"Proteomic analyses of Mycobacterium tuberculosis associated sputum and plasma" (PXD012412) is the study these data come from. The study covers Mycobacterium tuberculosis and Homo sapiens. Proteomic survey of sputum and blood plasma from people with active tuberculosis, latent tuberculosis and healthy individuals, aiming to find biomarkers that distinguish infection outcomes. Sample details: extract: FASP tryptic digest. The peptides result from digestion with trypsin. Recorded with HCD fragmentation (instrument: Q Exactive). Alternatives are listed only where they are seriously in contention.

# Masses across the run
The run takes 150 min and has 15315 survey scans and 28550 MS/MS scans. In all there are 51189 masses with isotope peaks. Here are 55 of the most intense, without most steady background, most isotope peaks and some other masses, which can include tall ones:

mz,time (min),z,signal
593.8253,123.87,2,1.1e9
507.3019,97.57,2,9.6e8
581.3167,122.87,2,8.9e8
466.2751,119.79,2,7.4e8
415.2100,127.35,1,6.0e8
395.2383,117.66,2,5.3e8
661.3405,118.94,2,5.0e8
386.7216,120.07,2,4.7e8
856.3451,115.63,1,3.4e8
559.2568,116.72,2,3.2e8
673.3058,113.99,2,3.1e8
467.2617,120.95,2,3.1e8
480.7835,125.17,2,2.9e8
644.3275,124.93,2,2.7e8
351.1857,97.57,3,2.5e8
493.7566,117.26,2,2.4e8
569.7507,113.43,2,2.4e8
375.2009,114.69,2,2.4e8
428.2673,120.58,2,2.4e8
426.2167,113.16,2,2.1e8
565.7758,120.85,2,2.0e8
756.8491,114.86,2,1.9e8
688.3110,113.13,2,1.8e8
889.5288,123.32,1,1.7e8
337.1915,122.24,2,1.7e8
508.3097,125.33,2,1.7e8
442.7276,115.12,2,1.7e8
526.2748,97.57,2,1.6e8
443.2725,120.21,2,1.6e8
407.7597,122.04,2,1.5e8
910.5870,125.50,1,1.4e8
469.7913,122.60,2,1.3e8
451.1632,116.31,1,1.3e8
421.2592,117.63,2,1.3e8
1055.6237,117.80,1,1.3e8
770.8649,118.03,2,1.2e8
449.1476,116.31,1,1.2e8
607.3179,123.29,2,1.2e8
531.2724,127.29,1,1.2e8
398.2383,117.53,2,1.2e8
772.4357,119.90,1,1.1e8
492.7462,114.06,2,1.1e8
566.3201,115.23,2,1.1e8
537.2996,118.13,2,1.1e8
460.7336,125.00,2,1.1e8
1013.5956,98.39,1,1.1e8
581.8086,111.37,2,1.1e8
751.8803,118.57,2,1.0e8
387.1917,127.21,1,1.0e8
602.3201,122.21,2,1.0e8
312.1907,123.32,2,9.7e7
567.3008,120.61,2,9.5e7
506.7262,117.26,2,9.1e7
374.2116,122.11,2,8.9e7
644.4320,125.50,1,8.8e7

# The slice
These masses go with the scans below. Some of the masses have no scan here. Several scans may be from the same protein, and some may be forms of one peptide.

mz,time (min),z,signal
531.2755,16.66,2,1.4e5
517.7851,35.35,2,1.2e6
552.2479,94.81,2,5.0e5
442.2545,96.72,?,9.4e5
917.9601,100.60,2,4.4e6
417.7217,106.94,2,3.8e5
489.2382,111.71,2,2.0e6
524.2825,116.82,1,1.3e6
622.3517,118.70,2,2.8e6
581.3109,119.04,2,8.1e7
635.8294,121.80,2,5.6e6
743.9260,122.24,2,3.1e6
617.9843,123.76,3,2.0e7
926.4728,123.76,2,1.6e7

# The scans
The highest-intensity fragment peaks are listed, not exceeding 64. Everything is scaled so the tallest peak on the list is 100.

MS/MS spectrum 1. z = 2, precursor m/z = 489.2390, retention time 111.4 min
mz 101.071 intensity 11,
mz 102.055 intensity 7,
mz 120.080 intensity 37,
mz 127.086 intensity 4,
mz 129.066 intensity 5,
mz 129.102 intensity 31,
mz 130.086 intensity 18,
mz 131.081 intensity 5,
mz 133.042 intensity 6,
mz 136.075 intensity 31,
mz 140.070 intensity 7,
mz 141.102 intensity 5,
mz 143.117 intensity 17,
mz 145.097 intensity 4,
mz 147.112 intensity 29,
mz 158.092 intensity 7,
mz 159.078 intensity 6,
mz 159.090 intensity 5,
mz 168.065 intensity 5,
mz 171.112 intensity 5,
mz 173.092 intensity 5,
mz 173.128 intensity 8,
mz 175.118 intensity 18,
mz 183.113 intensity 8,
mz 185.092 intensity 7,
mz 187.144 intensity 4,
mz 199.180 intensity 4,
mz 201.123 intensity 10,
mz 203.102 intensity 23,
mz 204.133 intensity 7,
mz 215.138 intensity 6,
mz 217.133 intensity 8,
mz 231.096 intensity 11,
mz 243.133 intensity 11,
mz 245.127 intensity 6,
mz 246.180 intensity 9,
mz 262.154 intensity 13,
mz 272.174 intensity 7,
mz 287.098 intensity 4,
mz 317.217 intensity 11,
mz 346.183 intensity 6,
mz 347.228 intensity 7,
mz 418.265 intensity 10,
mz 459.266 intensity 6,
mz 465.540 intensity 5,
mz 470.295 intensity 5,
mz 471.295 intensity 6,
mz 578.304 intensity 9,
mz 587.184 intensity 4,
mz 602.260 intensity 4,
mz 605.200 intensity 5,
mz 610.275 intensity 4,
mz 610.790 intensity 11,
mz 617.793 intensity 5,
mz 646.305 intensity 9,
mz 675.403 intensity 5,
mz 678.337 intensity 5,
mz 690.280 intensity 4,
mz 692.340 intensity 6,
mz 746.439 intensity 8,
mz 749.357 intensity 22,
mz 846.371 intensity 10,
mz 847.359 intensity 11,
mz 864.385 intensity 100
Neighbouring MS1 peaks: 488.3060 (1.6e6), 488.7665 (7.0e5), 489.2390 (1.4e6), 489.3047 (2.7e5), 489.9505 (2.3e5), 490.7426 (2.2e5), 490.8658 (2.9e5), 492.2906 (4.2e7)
Rank 1: IN(deam)GNC(cam)TGIK
Match confidence: 99%
Fragment assignments: y1-H2O 129.102 | y1-NH3 130.086 | Imm-C(cam) 133.042 | y1 147.112 | a2 201.123 | int(N(deam)GN) 287.098 | y3 317.217 | y4 418.265 | y6 692.340 | y7 749.357 | y8-H2O 846.371 | y8-NH3 847.359 | y8 864.385

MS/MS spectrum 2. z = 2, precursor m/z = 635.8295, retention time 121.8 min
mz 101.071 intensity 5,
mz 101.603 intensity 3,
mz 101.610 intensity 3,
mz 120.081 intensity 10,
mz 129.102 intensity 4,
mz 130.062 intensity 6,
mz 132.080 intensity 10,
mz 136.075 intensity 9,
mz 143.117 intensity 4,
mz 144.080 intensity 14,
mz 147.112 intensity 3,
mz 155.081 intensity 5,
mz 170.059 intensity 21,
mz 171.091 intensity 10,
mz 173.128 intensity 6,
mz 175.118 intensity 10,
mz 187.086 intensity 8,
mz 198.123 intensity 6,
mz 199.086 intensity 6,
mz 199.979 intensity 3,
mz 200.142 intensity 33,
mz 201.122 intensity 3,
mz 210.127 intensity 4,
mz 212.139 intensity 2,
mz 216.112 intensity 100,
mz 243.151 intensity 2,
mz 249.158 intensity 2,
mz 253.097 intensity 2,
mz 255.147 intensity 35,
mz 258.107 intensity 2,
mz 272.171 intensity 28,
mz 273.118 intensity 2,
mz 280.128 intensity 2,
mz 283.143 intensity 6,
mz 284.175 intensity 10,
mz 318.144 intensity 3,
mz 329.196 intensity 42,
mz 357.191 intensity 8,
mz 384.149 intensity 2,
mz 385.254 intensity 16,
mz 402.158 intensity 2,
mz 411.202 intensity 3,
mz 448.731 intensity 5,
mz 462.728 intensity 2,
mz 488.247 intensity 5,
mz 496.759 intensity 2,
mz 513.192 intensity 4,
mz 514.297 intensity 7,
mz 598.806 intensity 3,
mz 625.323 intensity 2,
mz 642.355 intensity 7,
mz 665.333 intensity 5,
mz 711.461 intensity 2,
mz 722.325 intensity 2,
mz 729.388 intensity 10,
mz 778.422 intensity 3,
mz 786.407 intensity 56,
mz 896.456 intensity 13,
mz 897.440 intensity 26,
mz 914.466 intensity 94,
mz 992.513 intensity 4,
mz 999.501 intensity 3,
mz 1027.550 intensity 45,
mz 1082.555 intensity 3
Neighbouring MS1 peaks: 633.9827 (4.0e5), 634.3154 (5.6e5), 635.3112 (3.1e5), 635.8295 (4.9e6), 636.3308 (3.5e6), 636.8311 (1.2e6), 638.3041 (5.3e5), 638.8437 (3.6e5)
Rank 1: (cam)-WLQGSQELPR
Match confidence: 85%
Fragment assignments: Imm-Q 101.071 | y1 175.118 | a1 216.112 | y2-NH3 255.147 | int(QE) 258.107 | y2 272.171 | int(QGS) 273.118 | a2 329.196 | b2 357.191 | y3 385.254 | int(GSQE) 402.158 | y8-H2O^2 448.731 | y4 514.297 | y5-NH3 625.323 | y5 642.355 | y6 729.388 | y7 786.407 | y8-H2O 896.456 | y8-NH3 897.440 | y8 914.466 | y9 1027.550

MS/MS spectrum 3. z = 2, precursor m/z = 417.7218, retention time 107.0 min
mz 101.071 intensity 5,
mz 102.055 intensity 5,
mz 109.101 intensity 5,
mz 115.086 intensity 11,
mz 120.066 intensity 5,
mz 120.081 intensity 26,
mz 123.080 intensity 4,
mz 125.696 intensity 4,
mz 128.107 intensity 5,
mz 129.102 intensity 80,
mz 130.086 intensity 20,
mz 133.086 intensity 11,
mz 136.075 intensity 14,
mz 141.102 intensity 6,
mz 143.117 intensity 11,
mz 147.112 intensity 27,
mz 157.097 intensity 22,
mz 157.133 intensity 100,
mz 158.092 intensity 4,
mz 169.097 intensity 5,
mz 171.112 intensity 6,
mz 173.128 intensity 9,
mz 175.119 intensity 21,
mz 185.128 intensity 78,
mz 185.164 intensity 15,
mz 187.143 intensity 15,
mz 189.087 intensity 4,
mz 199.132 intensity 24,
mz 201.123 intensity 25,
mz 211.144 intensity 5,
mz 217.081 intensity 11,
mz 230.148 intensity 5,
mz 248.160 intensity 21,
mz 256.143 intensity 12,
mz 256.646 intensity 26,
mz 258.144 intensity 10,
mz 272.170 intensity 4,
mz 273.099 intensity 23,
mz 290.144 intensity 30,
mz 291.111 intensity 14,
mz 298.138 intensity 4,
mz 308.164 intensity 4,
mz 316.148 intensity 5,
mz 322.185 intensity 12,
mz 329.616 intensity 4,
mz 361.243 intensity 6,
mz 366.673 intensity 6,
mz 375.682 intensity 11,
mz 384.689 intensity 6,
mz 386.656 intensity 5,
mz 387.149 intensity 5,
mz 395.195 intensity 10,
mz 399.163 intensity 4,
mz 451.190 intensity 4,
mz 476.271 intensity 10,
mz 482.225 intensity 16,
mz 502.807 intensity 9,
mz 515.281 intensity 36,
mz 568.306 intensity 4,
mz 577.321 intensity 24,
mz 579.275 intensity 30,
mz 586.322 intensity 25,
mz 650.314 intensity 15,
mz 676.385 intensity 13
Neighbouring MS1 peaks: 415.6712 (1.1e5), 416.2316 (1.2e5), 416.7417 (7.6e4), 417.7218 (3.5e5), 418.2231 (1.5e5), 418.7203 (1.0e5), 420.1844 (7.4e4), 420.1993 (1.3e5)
Rank 1: ALAPSTM(ox)K
Match confidence: 98%
Fragment assignments: y1-H2O 129.102 | y1-NH3 130.086 | y1 147.112 | a2 157.133 | b2 185.128 | y2-CH4SO 230.148 | y5-CH4SO^2 258.144 | y5^2 290.144 | y3 395.195 | y4 482.225 | y5-CH4SO 515.281 | y5 579.275 | y6-CH4SO 586.322 | y6 650.314

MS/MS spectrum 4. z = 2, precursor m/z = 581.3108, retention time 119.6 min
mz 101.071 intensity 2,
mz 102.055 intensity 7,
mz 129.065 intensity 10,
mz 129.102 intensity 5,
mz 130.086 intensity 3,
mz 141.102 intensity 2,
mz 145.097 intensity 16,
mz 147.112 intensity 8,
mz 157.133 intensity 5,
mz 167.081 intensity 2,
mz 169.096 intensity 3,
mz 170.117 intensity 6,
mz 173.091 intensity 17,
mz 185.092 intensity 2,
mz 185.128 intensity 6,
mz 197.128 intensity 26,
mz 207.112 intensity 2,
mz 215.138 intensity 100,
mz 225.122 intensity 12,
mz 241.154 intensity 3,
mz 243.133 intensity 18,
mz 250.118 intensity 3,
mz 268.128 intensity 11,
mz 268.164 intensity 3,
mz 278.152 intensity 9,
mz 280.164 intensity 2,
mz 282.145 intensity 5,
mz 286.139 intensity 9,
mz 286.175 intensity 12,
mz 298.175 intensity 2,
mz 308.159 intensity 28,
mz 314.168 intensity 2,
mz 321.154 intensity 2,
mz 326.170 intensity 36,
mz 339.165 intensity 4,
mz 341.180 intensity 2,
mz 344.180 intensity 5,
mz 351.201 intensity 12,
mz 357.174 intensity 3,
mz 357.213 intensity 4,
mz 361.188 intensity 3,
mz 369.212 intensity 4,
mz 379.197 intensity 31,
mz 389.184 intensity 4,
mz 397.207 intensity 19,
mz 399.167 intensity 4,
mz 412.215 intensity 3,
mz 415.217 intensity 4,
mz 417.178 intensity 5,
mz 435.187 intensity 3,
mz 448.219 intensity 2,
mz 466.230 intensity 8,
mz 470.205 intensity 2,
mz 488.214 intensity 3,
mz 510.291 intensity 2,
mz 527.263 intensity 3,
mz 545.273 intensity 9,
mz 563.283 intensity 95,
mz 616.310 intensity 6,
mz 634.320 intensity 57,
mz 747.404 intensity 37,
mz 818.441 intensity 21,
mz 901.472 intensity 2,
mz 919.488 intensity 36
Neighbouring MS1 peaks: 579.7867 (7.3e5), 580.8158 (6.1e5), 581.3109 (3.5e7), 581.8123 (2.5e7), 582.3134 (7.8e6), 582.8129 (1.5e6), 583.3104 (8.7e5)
Rank 1: EITALAPSTMK
Match confidence: 99%
Fragment assignments: a1 102.055 | y1-H2O 129.102 | y1-NH3 130.086 | int(AP-CO) 141.102 | int(TA-CO) 145.097 | y1 147.112 | int(AL-CO) 157.133 | int(PS-H2O) 167.081 | int(AP) 169.096 | int(TA) 173.091 | int(PS) 185.092 | int(AL) 185.128 | a2 215.138 | b2-H2O 225.122 | b2 243.133 | int(PST-H2O) 268.128 | int(ITA-H2O) 268.164 | y2 278.152 | y5^2 282.145 | int(PST) 286.139 | int(ITA) 286.175 | b3-H2O 326.170 | b3 344.180 | int(APST) 357.174 | int(TALA) 357.213 | y3-H2O 361.188 | int(LAPS) 369.212 | y3 379.197 | b4-H2O 397.207 | b4 415.217 | int(PSTM) 417.178 | y4-H2O 448.219 | y4 466.230 | b5-H2O 510.291 | y5-H2O 545.273 | y5 563.283 | y6-H2O 616.310 | y6 634.320 | y7 747.404 | y8 818.441 | y9-H2O 901.472 | y9 919.488

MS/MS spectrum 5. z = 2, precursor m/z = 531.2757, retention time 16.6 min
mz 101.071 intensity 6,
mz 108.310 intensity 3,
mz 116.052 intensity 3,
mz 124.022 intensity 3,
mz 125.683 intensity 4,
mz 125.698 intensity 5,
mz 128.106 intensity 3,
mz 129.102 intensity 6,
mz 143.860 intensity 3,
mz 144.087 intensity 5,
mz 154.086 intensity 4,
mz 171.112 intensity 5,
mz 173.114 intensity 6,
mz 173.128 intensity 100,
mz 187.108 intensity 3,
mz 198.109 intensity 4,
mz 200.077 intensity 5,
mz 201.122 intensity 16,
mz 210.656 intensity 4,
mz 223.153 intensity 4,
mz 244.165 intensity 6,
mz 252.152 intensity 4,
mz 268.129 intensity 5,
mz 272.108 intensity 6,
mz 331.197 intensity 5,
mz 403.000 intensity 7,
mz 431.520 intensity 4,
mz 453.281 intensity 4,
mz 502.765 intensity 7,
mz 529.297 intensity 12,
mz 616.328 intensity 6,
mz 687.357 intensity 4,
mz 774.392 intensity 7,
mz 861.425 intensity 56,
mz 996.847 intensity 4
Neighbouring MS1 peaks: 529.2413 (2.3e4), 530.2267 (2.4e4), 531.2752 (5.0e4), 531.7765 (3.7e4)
Rank 1: TVSSASPTSPK
Match confidence: 99%
Fragment assignments: y1-H2O 129.102 | a2 173.128 | int(VS) 187.108 | b2 201.122 | y2 244.165 | y3 331.197 | y5 529.297 | y6 616.328 | y7 687.357 | y8 774.392 | y9 861.425

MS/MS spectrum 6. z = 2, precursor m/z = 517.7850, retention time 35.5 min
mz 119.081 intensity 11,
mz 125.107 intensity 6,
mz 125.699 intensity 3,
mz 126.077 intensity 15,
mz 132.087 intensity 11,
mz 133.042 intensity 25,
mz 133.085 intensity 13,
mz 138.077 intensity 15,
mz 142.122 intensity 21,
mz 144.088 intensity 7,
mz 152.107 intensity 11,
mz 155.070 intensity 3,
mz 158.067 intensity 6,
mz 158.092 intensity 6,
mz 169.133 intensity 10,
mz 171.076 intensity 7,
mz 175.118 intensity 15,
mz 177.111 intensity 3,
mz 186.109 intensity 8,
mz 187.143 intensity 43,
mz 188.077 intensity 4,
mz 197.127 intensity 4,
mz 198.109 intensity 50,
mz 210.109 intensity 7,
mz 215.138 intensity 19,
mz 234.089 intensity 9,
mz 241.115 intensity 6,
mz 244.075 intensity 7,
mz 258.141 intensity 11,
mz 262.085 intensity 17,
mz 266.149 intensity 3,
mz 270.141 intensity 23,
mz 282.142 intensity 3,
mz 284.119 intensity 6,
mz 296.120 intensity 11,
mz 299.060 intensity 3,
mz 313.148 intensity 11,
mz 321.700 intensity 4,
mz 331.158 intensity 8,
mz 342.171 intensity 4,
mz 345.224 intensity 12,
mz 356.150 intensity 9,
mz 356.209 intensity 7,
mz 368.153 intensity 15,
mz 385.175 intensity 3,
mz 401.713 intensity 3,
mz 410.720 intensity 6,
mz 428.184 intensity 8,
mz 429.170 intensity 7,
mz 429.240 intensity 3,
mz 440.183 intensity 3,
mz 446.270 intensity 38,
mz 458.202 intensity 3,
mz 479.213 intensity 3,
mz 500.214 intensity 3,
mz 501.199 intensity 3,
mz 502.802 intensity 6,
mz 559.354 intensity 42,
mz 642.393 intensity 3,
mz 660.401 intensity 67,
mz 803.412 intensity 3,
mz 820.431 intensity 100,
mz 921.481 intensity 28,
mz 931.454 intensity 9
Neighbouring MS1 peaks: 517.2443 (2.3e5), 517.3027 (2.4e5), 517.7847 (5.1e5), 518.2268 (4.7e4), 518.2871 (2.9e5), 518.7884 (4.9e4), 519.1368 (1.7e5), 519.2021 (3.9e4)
Rank 1: LTC(cam)TLTGLR
Match confidence: 99%
Fragment assignments: Imm-C(cam) 133.042 | y1-NH3 158.092 | y1 175.118 | a2 187.143 | b2-H2O 197.127 | b2 215.138 | int(TC(cam)-CO) 234.089 | int(TC(cam)-H2O) 244.075 | int(TC(cam)) 262.085 | y6-H2O^2 321.700 | y3 345.224 | y7-H2O^2 401.713 | y7^2 410.720 | y4-NH3 429.240 | y4 446.270 | b4-H2O 458.202 | y5 559.354 | y6-H2O 642.393 | y6 660.401 | y7-NH3 803.412 | y7 820.431 | y8 921.481

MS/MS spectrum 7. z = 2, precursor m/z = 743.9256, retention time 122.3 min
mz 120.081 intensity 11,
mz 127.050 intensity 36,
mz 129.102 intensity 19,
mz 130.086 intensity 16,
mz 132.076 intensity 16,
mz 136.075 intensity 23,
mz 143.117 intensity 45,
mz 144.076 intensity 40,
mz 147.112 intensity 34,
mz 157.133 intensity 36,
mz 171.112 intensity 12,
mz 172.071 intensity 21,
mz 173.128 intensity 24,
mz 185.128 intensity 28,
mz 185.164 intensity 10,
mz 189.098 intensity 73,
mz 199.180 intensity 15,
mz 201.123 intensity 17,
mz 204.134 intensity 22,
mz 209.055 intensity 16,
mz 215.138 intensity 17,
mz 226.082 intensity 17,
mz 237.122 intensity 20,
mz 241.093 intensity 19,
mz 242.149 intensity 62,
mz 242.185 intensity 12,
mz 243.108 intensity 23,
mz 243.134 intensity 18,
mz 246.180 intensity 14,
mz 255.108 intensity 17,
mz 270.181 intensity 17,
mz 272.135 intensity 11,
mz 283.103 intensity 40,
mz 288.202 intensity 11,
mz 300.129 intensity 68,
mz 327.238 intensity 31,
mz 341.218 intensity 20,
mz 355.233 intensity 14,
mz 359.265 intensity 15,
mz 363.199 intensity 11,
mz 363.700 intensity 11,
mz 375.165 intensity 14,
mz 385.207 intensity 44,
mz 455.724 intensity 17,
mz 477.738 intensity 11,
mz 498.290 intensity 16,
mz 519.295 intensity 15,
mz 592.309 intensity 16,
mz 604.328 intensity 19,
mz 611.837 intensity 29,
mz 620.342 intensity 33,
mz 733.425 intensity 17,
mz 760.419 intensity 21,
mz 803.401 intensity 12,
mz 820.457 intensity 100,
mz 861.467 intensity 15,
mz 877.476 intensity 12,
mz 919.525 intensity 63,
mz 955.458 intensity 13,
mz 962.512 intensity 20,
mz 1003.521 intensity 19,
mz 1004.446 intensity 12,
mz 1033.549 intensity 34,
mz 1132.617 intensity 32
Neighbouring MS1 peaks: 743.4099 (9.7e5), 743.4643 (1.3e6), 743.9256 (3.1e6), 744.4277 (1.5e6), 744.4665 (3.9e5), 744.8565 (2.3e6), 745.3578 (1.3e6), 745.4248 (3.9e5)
Rank 1: ALGIVATTGVGTEIGK
Match confidence: 99%
Fragment assignments: y1-H2O 129.102 | y1-NH3 130.086 | y1 147.112 | a2 157.133 | b2 185.128 | y2 204.134 | b3 242.149 | int(GIV) 270.181 | a4 327.238 | int(GIVA) 341.218 | b4 355.233 | y6 604.328 | y8 760.419 | y9 861.467 | y10 962.512 | y11 1033.549 | y12 1132.617

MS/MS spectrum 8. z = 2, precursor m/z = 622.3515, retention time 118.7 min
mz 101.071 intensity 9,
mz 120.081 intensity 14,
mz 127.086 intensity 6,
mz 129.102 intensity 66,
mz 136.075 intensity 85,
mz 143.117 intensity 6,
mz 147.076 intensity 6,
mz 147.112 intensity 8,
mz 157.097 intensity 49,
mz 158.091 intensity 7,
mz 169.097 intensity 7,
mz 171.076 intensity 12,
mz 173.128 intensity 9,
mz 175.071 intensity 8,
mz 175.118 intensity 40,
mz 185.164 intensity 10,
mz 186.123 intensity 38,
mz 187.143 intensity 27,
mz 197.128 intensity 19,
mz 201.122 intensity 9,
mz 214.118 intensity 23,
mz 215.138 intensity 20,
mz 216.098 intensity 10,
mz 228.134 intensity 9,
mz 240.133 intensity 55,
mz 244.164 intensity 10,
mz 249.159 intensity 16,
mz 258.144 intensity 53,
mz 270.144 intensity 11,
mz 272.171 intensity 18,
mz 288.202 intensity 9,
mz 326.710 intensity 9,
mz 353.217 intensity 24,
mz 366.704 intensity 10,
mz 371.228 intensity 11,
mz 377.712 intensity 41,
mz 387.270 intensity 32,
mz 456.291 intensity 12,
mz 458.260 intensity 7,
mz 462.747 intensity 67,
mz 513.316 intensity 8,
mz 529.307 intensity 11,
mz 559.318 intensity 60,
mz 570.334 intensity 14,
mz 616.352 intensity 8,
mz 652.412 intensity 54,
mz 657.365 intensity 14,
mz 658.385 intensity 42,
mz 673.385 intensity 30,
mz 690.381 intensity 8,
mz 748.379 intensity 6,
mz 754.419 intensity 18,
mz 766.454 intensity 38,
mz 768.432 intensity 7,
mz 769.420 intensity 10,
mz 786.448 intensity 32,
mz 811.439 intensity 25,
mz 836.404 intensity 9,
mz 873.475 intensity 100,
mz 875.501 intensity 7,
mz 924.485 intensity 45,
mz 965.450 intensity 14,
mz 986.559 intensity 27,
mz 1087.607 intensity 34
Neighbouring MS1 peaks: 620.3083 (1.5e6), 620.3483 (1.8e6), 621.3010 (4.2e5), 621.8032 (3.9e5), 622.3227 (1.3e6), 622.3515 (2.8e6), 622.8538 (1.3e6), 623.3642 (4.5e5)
Rank 1: (carb)-ITLSQVGDVLR
Match confidence: 90%
Fragment assignments: Imm-Q 101.071 | a1 129.102 | b1 157.097 | y1-NH3 158.091 | int(LS-CO) 173.128 | y1 175.118 | int(TL-CO) 187.143 | int(TL-H2O) 197.128 | int(LS) 201.122 | int(TL) 215.138 | int(SQ) 216.098 | int(QV) 228.134 | b2-H2O 240.133 | b2 258.144 | y2 288.202 | b3-H2O 353.217 | b3 371.228 | y3 387.270 | b4 458.260 | y5 559.318 | y6 658.385 | y7-H2O 768.432 | y7-NH3 769.420 | y7 786.448 | y8 873.475 | y9 986.559 | y10 1087.607

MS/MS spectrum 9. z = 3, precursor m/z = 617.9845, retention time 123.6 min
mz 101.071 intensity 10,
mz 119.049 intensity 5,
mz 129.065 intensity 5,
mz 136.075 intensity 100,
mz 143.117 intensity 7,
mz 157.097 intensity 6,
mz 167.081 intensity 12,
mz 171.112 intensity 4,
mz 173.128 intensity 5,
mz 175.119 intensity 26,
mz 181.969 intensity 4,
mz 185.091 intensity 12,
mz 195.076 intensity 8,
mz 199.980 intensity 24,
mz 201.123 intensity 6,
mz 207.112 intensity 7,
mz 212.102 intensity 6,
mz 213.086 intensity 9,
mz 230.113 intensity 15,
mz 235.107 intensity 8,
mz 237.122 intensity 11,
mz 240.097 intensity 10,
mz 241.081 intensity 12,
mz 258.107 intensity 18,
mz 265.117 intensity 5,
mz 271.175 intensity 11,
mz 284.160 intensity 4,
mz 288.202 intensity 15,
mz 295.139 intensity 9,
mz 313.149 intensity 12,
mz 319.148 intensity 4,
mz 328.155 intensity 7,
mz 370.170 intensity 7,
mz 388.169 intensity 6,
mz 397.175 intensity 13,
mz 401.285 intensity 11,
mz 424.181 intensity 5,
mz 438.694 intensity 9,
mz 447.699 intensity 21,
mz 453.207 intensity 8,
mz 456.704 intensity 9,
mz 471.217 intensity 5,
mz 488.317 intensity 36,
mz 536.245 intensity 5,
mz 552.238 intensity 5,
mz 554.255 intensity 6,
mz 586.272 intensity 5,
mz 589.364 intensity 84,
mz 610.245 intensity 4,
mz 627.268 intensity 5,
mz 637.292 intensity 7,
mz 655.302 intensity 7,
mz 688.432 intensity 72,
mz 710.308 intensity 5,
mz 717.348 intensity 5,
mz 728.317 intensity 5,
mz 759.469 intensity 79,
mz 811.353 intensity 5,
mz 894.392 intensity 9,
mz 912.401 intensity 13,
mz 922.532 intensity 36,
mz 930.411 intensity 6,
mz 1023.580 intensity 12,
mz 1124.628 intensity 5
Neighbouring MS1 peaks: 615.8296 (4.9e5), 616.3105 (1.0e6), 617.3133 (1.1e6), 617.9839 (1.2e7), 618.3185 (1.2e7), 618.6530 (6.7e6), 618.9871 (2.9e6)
Rank 1: QEPSQGTTTYAVTSILR
Match confidence: 99%
Fragment assignments: a1 101.071 | Imm-Y 136.075 | int(AV-CO) 143.117 | int(PS-CO) 157.097 | int(PS-H2O) 167.081 | int(AV) 171.112 | int(VT-CO) 173.128 | y1 175.119 | int(PS) 185.091 | int(VT) 201.123 | int(YA-CO) 207.112 | a2 230.113 | int(YA) 235.107 | int(TY-CO) 237.122 | b2-H2O 240.097 | b2-NH3 241.081 | b2 258.107 | int(TY) 265.117 | y2-NH3 271.175 | y2 288.202 | int(PSQ-H2O) 295.139 | int(PSQ) 313.149 | int(PSQG) 370.170 | y3 401.285 | b4-H2O 424.181 | int(PSQGT) 471.217 | y4 488.317 | b5-H2O 552.238 | y5 589.364 | b6-NH3 610.245 | b6 627.268 | y6 688.432 | b7-H2O 710.308 | b7 728.317 | y7 759.469 | b8-H2O 811.353 | b9-H2O 912.401 | y8 922.532 | b9 930.411 | y9 1023.580 | y10 1124.628

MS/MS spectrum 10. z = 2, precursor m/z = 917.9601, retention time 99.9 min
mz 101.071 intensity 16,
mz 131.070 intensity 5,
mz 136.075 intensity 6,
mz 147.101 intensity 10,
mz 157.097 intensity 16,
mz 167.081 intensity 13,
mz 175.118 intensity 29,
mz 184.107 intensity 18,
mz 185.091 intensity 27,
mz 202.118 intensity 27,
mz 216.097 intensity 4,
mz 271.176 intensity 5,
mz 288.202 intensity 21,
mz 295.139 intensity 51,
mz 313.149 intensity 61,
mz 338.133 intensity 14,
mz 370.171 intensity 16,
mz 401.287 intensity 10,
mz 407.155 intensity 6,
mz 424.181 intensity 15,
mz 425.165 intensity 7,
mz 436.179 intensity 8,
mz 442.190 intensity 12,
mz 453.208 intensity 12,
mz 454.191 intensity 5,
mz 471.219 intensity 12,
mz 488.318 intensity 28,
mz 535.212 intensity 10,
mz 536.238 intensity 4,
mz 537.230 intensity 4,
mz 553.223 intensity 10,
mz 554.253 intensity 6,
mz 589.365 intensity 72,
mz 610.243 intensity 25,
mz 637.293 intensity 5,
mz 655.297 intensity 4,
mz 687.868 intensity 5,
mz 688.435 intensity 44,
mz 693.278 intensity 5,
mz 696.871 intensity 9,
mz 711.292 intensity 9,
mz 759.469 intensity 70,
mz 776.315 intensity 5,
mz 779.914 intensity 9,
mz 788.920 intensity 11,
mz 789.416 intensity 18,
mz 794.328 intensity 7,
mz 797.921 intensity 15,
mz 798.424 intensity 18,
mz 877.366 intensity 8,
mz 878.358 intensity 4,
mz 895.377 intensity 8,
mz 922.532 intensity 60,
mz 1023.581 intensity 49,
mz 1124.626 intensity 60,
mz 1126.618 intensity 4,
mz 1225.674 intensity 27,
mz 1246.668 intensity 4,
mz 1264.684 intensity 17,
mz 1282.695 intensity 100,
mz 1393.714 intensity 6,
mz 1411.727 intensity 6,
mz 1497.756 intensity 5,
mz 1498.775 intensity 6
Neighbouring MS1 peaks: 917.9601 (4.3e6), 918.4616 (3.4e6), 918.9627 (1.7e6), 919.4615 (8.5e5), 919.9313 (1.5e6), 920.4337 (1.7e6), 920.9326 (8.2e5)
Relative to scan 9, the neutral mass is about 17.03 Da lighter. The peaks in common include scan 9's y3, y4, y5, y6, y7, y8, y9 and y10. Moved by the same mass: scan 9's b6 to 610.243, b7 to 711.292.
Rank 1: (pyro)-QEPSQGTTTYAVTSILR
Match confidence: 99%
Fragment assignments: Imm-Q 101.071 | Imm-Y 136.075 | int(PS-CO) 157.097 | int(PS-H2O) 167.081 | y1 175.118 | int(PS) 185.091 | int(SQ) 216.097 | y2-NH3 271.176 | y2 288.202 | int(PSQ-H2O) 295.139 | int(PSQ) 313.149 | b3 338.133 | int(PSQG) 370.171 | y3 401.287 | b4-H2O 407.155 | b4 425.165 | int(EPSQ) 442.190 | int(PSQGT) 471.219 | y4 488.318 | b5-H2O 535.212 | b5 553.223 | y5 589.365 | b6 610.243 | y6 688.435 | b7-H2O 693.278 | y13-H2O^2 696.871 | b7 711.292 | y7 759.469 | y15-H2O^2 788.920 | y15-NH3^2 789.416 | b8-H2O 794.328 | y15^2 797.921 | y15^2 iso1 798.424 | b9-H2O 895.377 | y8 922.532 | y9 1023.581 | y10 1124.626 | y11 1225.674 | y12-H2O 1264.684 | y12 1282.695 | y13-NH3 1393.714

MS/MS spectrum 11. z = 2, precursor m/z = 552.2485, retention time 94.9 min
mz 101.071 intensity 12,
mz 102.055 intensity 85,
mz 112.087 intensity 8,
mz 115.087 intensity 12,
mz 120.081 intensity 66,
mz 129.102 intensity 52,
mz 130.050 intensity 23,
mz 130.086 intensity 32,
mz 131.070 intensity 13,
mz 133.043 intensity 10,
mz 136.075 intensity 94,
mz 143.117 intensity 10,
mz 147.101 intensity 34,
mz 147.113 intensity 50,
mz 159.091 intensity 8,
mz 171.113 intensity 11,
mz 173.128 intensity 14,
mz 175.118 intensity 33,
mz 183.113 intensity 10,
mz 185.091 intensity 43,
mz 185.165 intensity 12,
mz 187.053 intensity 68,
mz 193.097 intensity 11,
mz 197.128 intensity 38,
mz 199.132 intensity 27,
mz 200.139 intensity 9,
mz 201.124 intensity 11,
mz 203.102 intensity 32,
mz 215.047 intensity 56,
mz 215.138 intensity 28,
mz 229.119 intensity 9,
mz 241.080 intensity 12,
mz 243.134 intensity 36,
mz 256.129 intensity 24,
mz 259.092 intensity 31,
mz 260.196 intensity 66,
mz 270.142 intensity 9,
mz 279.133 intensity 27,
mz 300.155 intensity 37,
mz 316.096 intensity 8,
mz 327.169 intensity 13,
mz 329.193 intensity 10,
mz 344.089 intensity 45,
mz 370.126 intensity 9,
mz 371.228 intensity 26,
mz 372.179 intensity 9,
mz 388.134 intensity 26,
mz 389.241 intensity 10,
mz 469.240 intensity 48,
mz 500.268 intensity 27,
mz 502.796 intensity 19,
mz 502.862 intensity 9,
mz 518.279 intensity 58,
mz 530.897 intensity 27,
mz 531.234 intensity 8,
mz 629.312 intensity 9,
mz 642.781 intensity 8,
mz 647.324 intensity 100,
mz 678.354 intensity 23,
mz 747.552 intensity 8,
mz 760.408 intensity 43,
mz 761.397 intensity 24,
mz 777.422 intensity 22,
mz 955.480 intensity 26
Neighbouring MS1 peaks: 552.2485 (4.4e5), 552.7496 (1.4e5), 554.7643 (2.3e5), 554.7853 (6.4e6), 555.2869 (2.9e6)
Rank 1: C(pyrocam)AELEEELK
Match confidence: 75%
Fragment assignments: Imm-E 102.055 | y1-H2O 129.102 | y1-NH3 130.086 | y1 147.113 | a2 187.053 | b2 215.047 | y2 260.196 | a3 316.096 | b3 344.089 | int(EEE-H2O) 370.126 | y3-H2O 371.228 | int(EEE) 388.134 | y3 389.241 | y4-H2O 500.268 | y4 518.279 | y5-H2O 629.312 | y5 647.324 | y6 760.408

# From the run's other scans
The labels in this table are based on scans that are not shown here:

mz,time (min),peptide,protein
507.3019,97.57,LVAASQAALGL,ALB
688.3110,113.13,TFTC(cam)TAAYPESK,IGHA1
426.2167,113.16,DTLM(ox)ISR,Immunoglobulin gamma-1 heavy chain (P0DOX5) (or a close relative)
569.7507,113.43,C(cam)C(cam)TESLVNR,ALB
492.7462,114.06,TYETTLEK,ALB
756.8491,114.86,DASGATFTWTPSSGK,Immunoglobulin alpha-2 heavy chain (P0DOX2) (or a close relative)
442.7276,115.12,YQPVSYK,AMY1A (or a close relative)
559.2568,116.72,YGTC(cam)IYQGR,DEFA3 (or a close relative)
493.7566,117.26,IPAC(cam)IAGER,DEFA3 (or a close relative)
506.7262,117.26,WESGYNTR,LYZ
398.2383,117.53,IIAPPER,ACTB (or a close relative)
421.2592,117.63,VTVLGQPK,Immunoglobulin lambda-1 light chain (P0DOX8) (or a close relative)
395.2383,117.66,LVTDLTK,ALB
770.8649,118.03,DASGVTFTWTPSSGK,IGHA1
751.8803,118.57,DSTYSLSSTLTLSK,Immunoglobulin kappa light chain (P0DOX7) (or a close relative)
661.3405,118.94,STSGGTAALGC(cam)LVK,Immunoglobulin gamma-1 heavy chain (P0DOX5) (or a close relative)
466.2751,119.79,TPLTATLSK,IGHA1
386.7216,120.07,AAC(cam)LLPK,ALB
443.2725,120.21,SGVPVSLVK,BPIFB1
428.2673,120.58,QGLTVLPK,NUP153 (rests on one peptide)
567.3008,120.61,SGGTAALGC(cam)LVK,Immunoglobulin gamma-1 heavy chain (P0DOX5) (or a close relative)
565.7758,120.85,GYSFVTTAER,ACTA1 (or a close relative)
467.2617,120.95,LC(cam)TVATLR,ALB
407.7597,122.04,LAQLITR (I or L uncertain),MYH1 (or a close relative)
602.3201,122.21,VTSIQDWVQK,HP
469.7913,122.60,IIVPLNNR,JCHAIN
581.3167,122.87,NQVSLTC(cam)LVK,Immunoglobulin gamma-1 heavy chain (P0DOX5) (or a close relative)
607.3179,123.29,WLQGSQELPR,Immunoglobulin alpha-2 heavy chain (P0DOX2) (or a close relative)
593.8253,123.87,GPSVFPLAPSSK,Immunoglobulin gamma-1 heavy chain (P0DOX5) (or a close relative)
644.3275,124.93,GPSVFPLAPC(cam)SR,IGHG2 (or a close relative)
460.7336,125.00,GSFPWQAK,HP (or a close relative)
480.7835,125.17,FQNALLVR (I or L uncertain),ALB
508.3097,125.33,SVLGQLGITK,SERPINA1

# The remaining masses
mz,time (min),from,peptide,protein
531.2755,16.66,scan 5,TVSSASPTSPK,Immunoglobulin alpha-2 heavy chain (P0DOX2)
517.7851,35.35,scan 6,LTC(cam)TLTGLR,Immunoglobulin alpha-2 heavy chain (P0DOX2) (or a close relative)
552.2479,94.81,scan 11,C(pyrocam)AELEEELK (uncertain),"TPM1, if the peptide is right"
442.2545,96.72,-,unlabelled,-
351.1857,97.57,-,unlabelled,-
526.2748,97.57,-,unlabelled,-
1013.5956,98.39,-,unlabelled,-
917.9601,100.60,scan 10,(pyro)-QEPSQGTTTYAVTSILR,Immunoglobulin alpha-2 heavy chain (P0DOX2) (or a close relative)
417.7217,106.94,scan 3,ALAPSTM(ox)K,ACTB (or a close relative)
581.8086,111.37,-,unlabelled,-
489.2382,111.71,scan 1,IN(deam)GNC(cam)TGIK,AMY1A (or a close relative)
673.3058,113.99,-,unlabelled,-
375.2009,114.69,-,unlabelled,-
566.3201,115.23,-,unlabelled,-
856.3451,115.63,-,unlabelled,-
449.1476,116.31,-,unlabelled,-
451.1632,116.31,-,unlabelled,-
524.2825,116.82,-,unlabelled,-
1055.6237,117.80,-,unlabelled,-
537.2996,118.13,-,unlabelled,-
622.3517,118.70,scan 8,(carb)-ITLSQVGDVLR,MYL1
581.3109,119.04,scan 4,EITALAPSTMK,ACTB (or a close relative)
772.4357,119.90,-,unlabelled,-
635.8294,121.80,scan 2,(cam)-WLQGSQELPR,Immunoglobulin alpha-2 heavy chain (P0DOX2) (or a close relative)
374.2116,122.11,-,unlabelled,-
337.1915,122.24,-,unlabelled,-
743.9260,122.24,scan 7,ALGIVATTGVGTEIGK,ATP2A1
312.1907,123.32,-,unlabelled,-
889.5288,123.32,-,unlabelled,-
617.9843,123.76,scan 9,QEPSQGTTTYAVTSILR,Immunoglobulin alpha-2 heavy chain (P0DOX2) (or a close relative)
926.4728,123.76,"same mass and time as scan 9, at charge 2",QEPSQGTTTYAVTSILR,Immunoglobulin alpha-2 heavy chain (P0DOX2) (or a close relative)
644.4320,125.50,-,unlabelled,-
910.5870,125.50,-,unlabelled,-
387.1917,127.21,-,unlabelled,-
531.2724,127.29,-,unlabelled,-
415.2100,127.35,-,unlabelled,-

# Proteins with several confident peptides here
- Scans 2, 5, 6, 9 and 10: 4 peptides of Immunoglobulin alpha-2 heavy chain (P0DOX2). These scans cover residues 112-122, 247-255, 366-375 and 385-401 of its 455 residues. 3 of the peptides could also come from a close relative.
- Scans 3 and 4: 2 peptides of Actin, cytoplasmic 1 (ACTB, P60709). These scans cover residues 316-326 of its 375 residues. Each could also come from a close relative.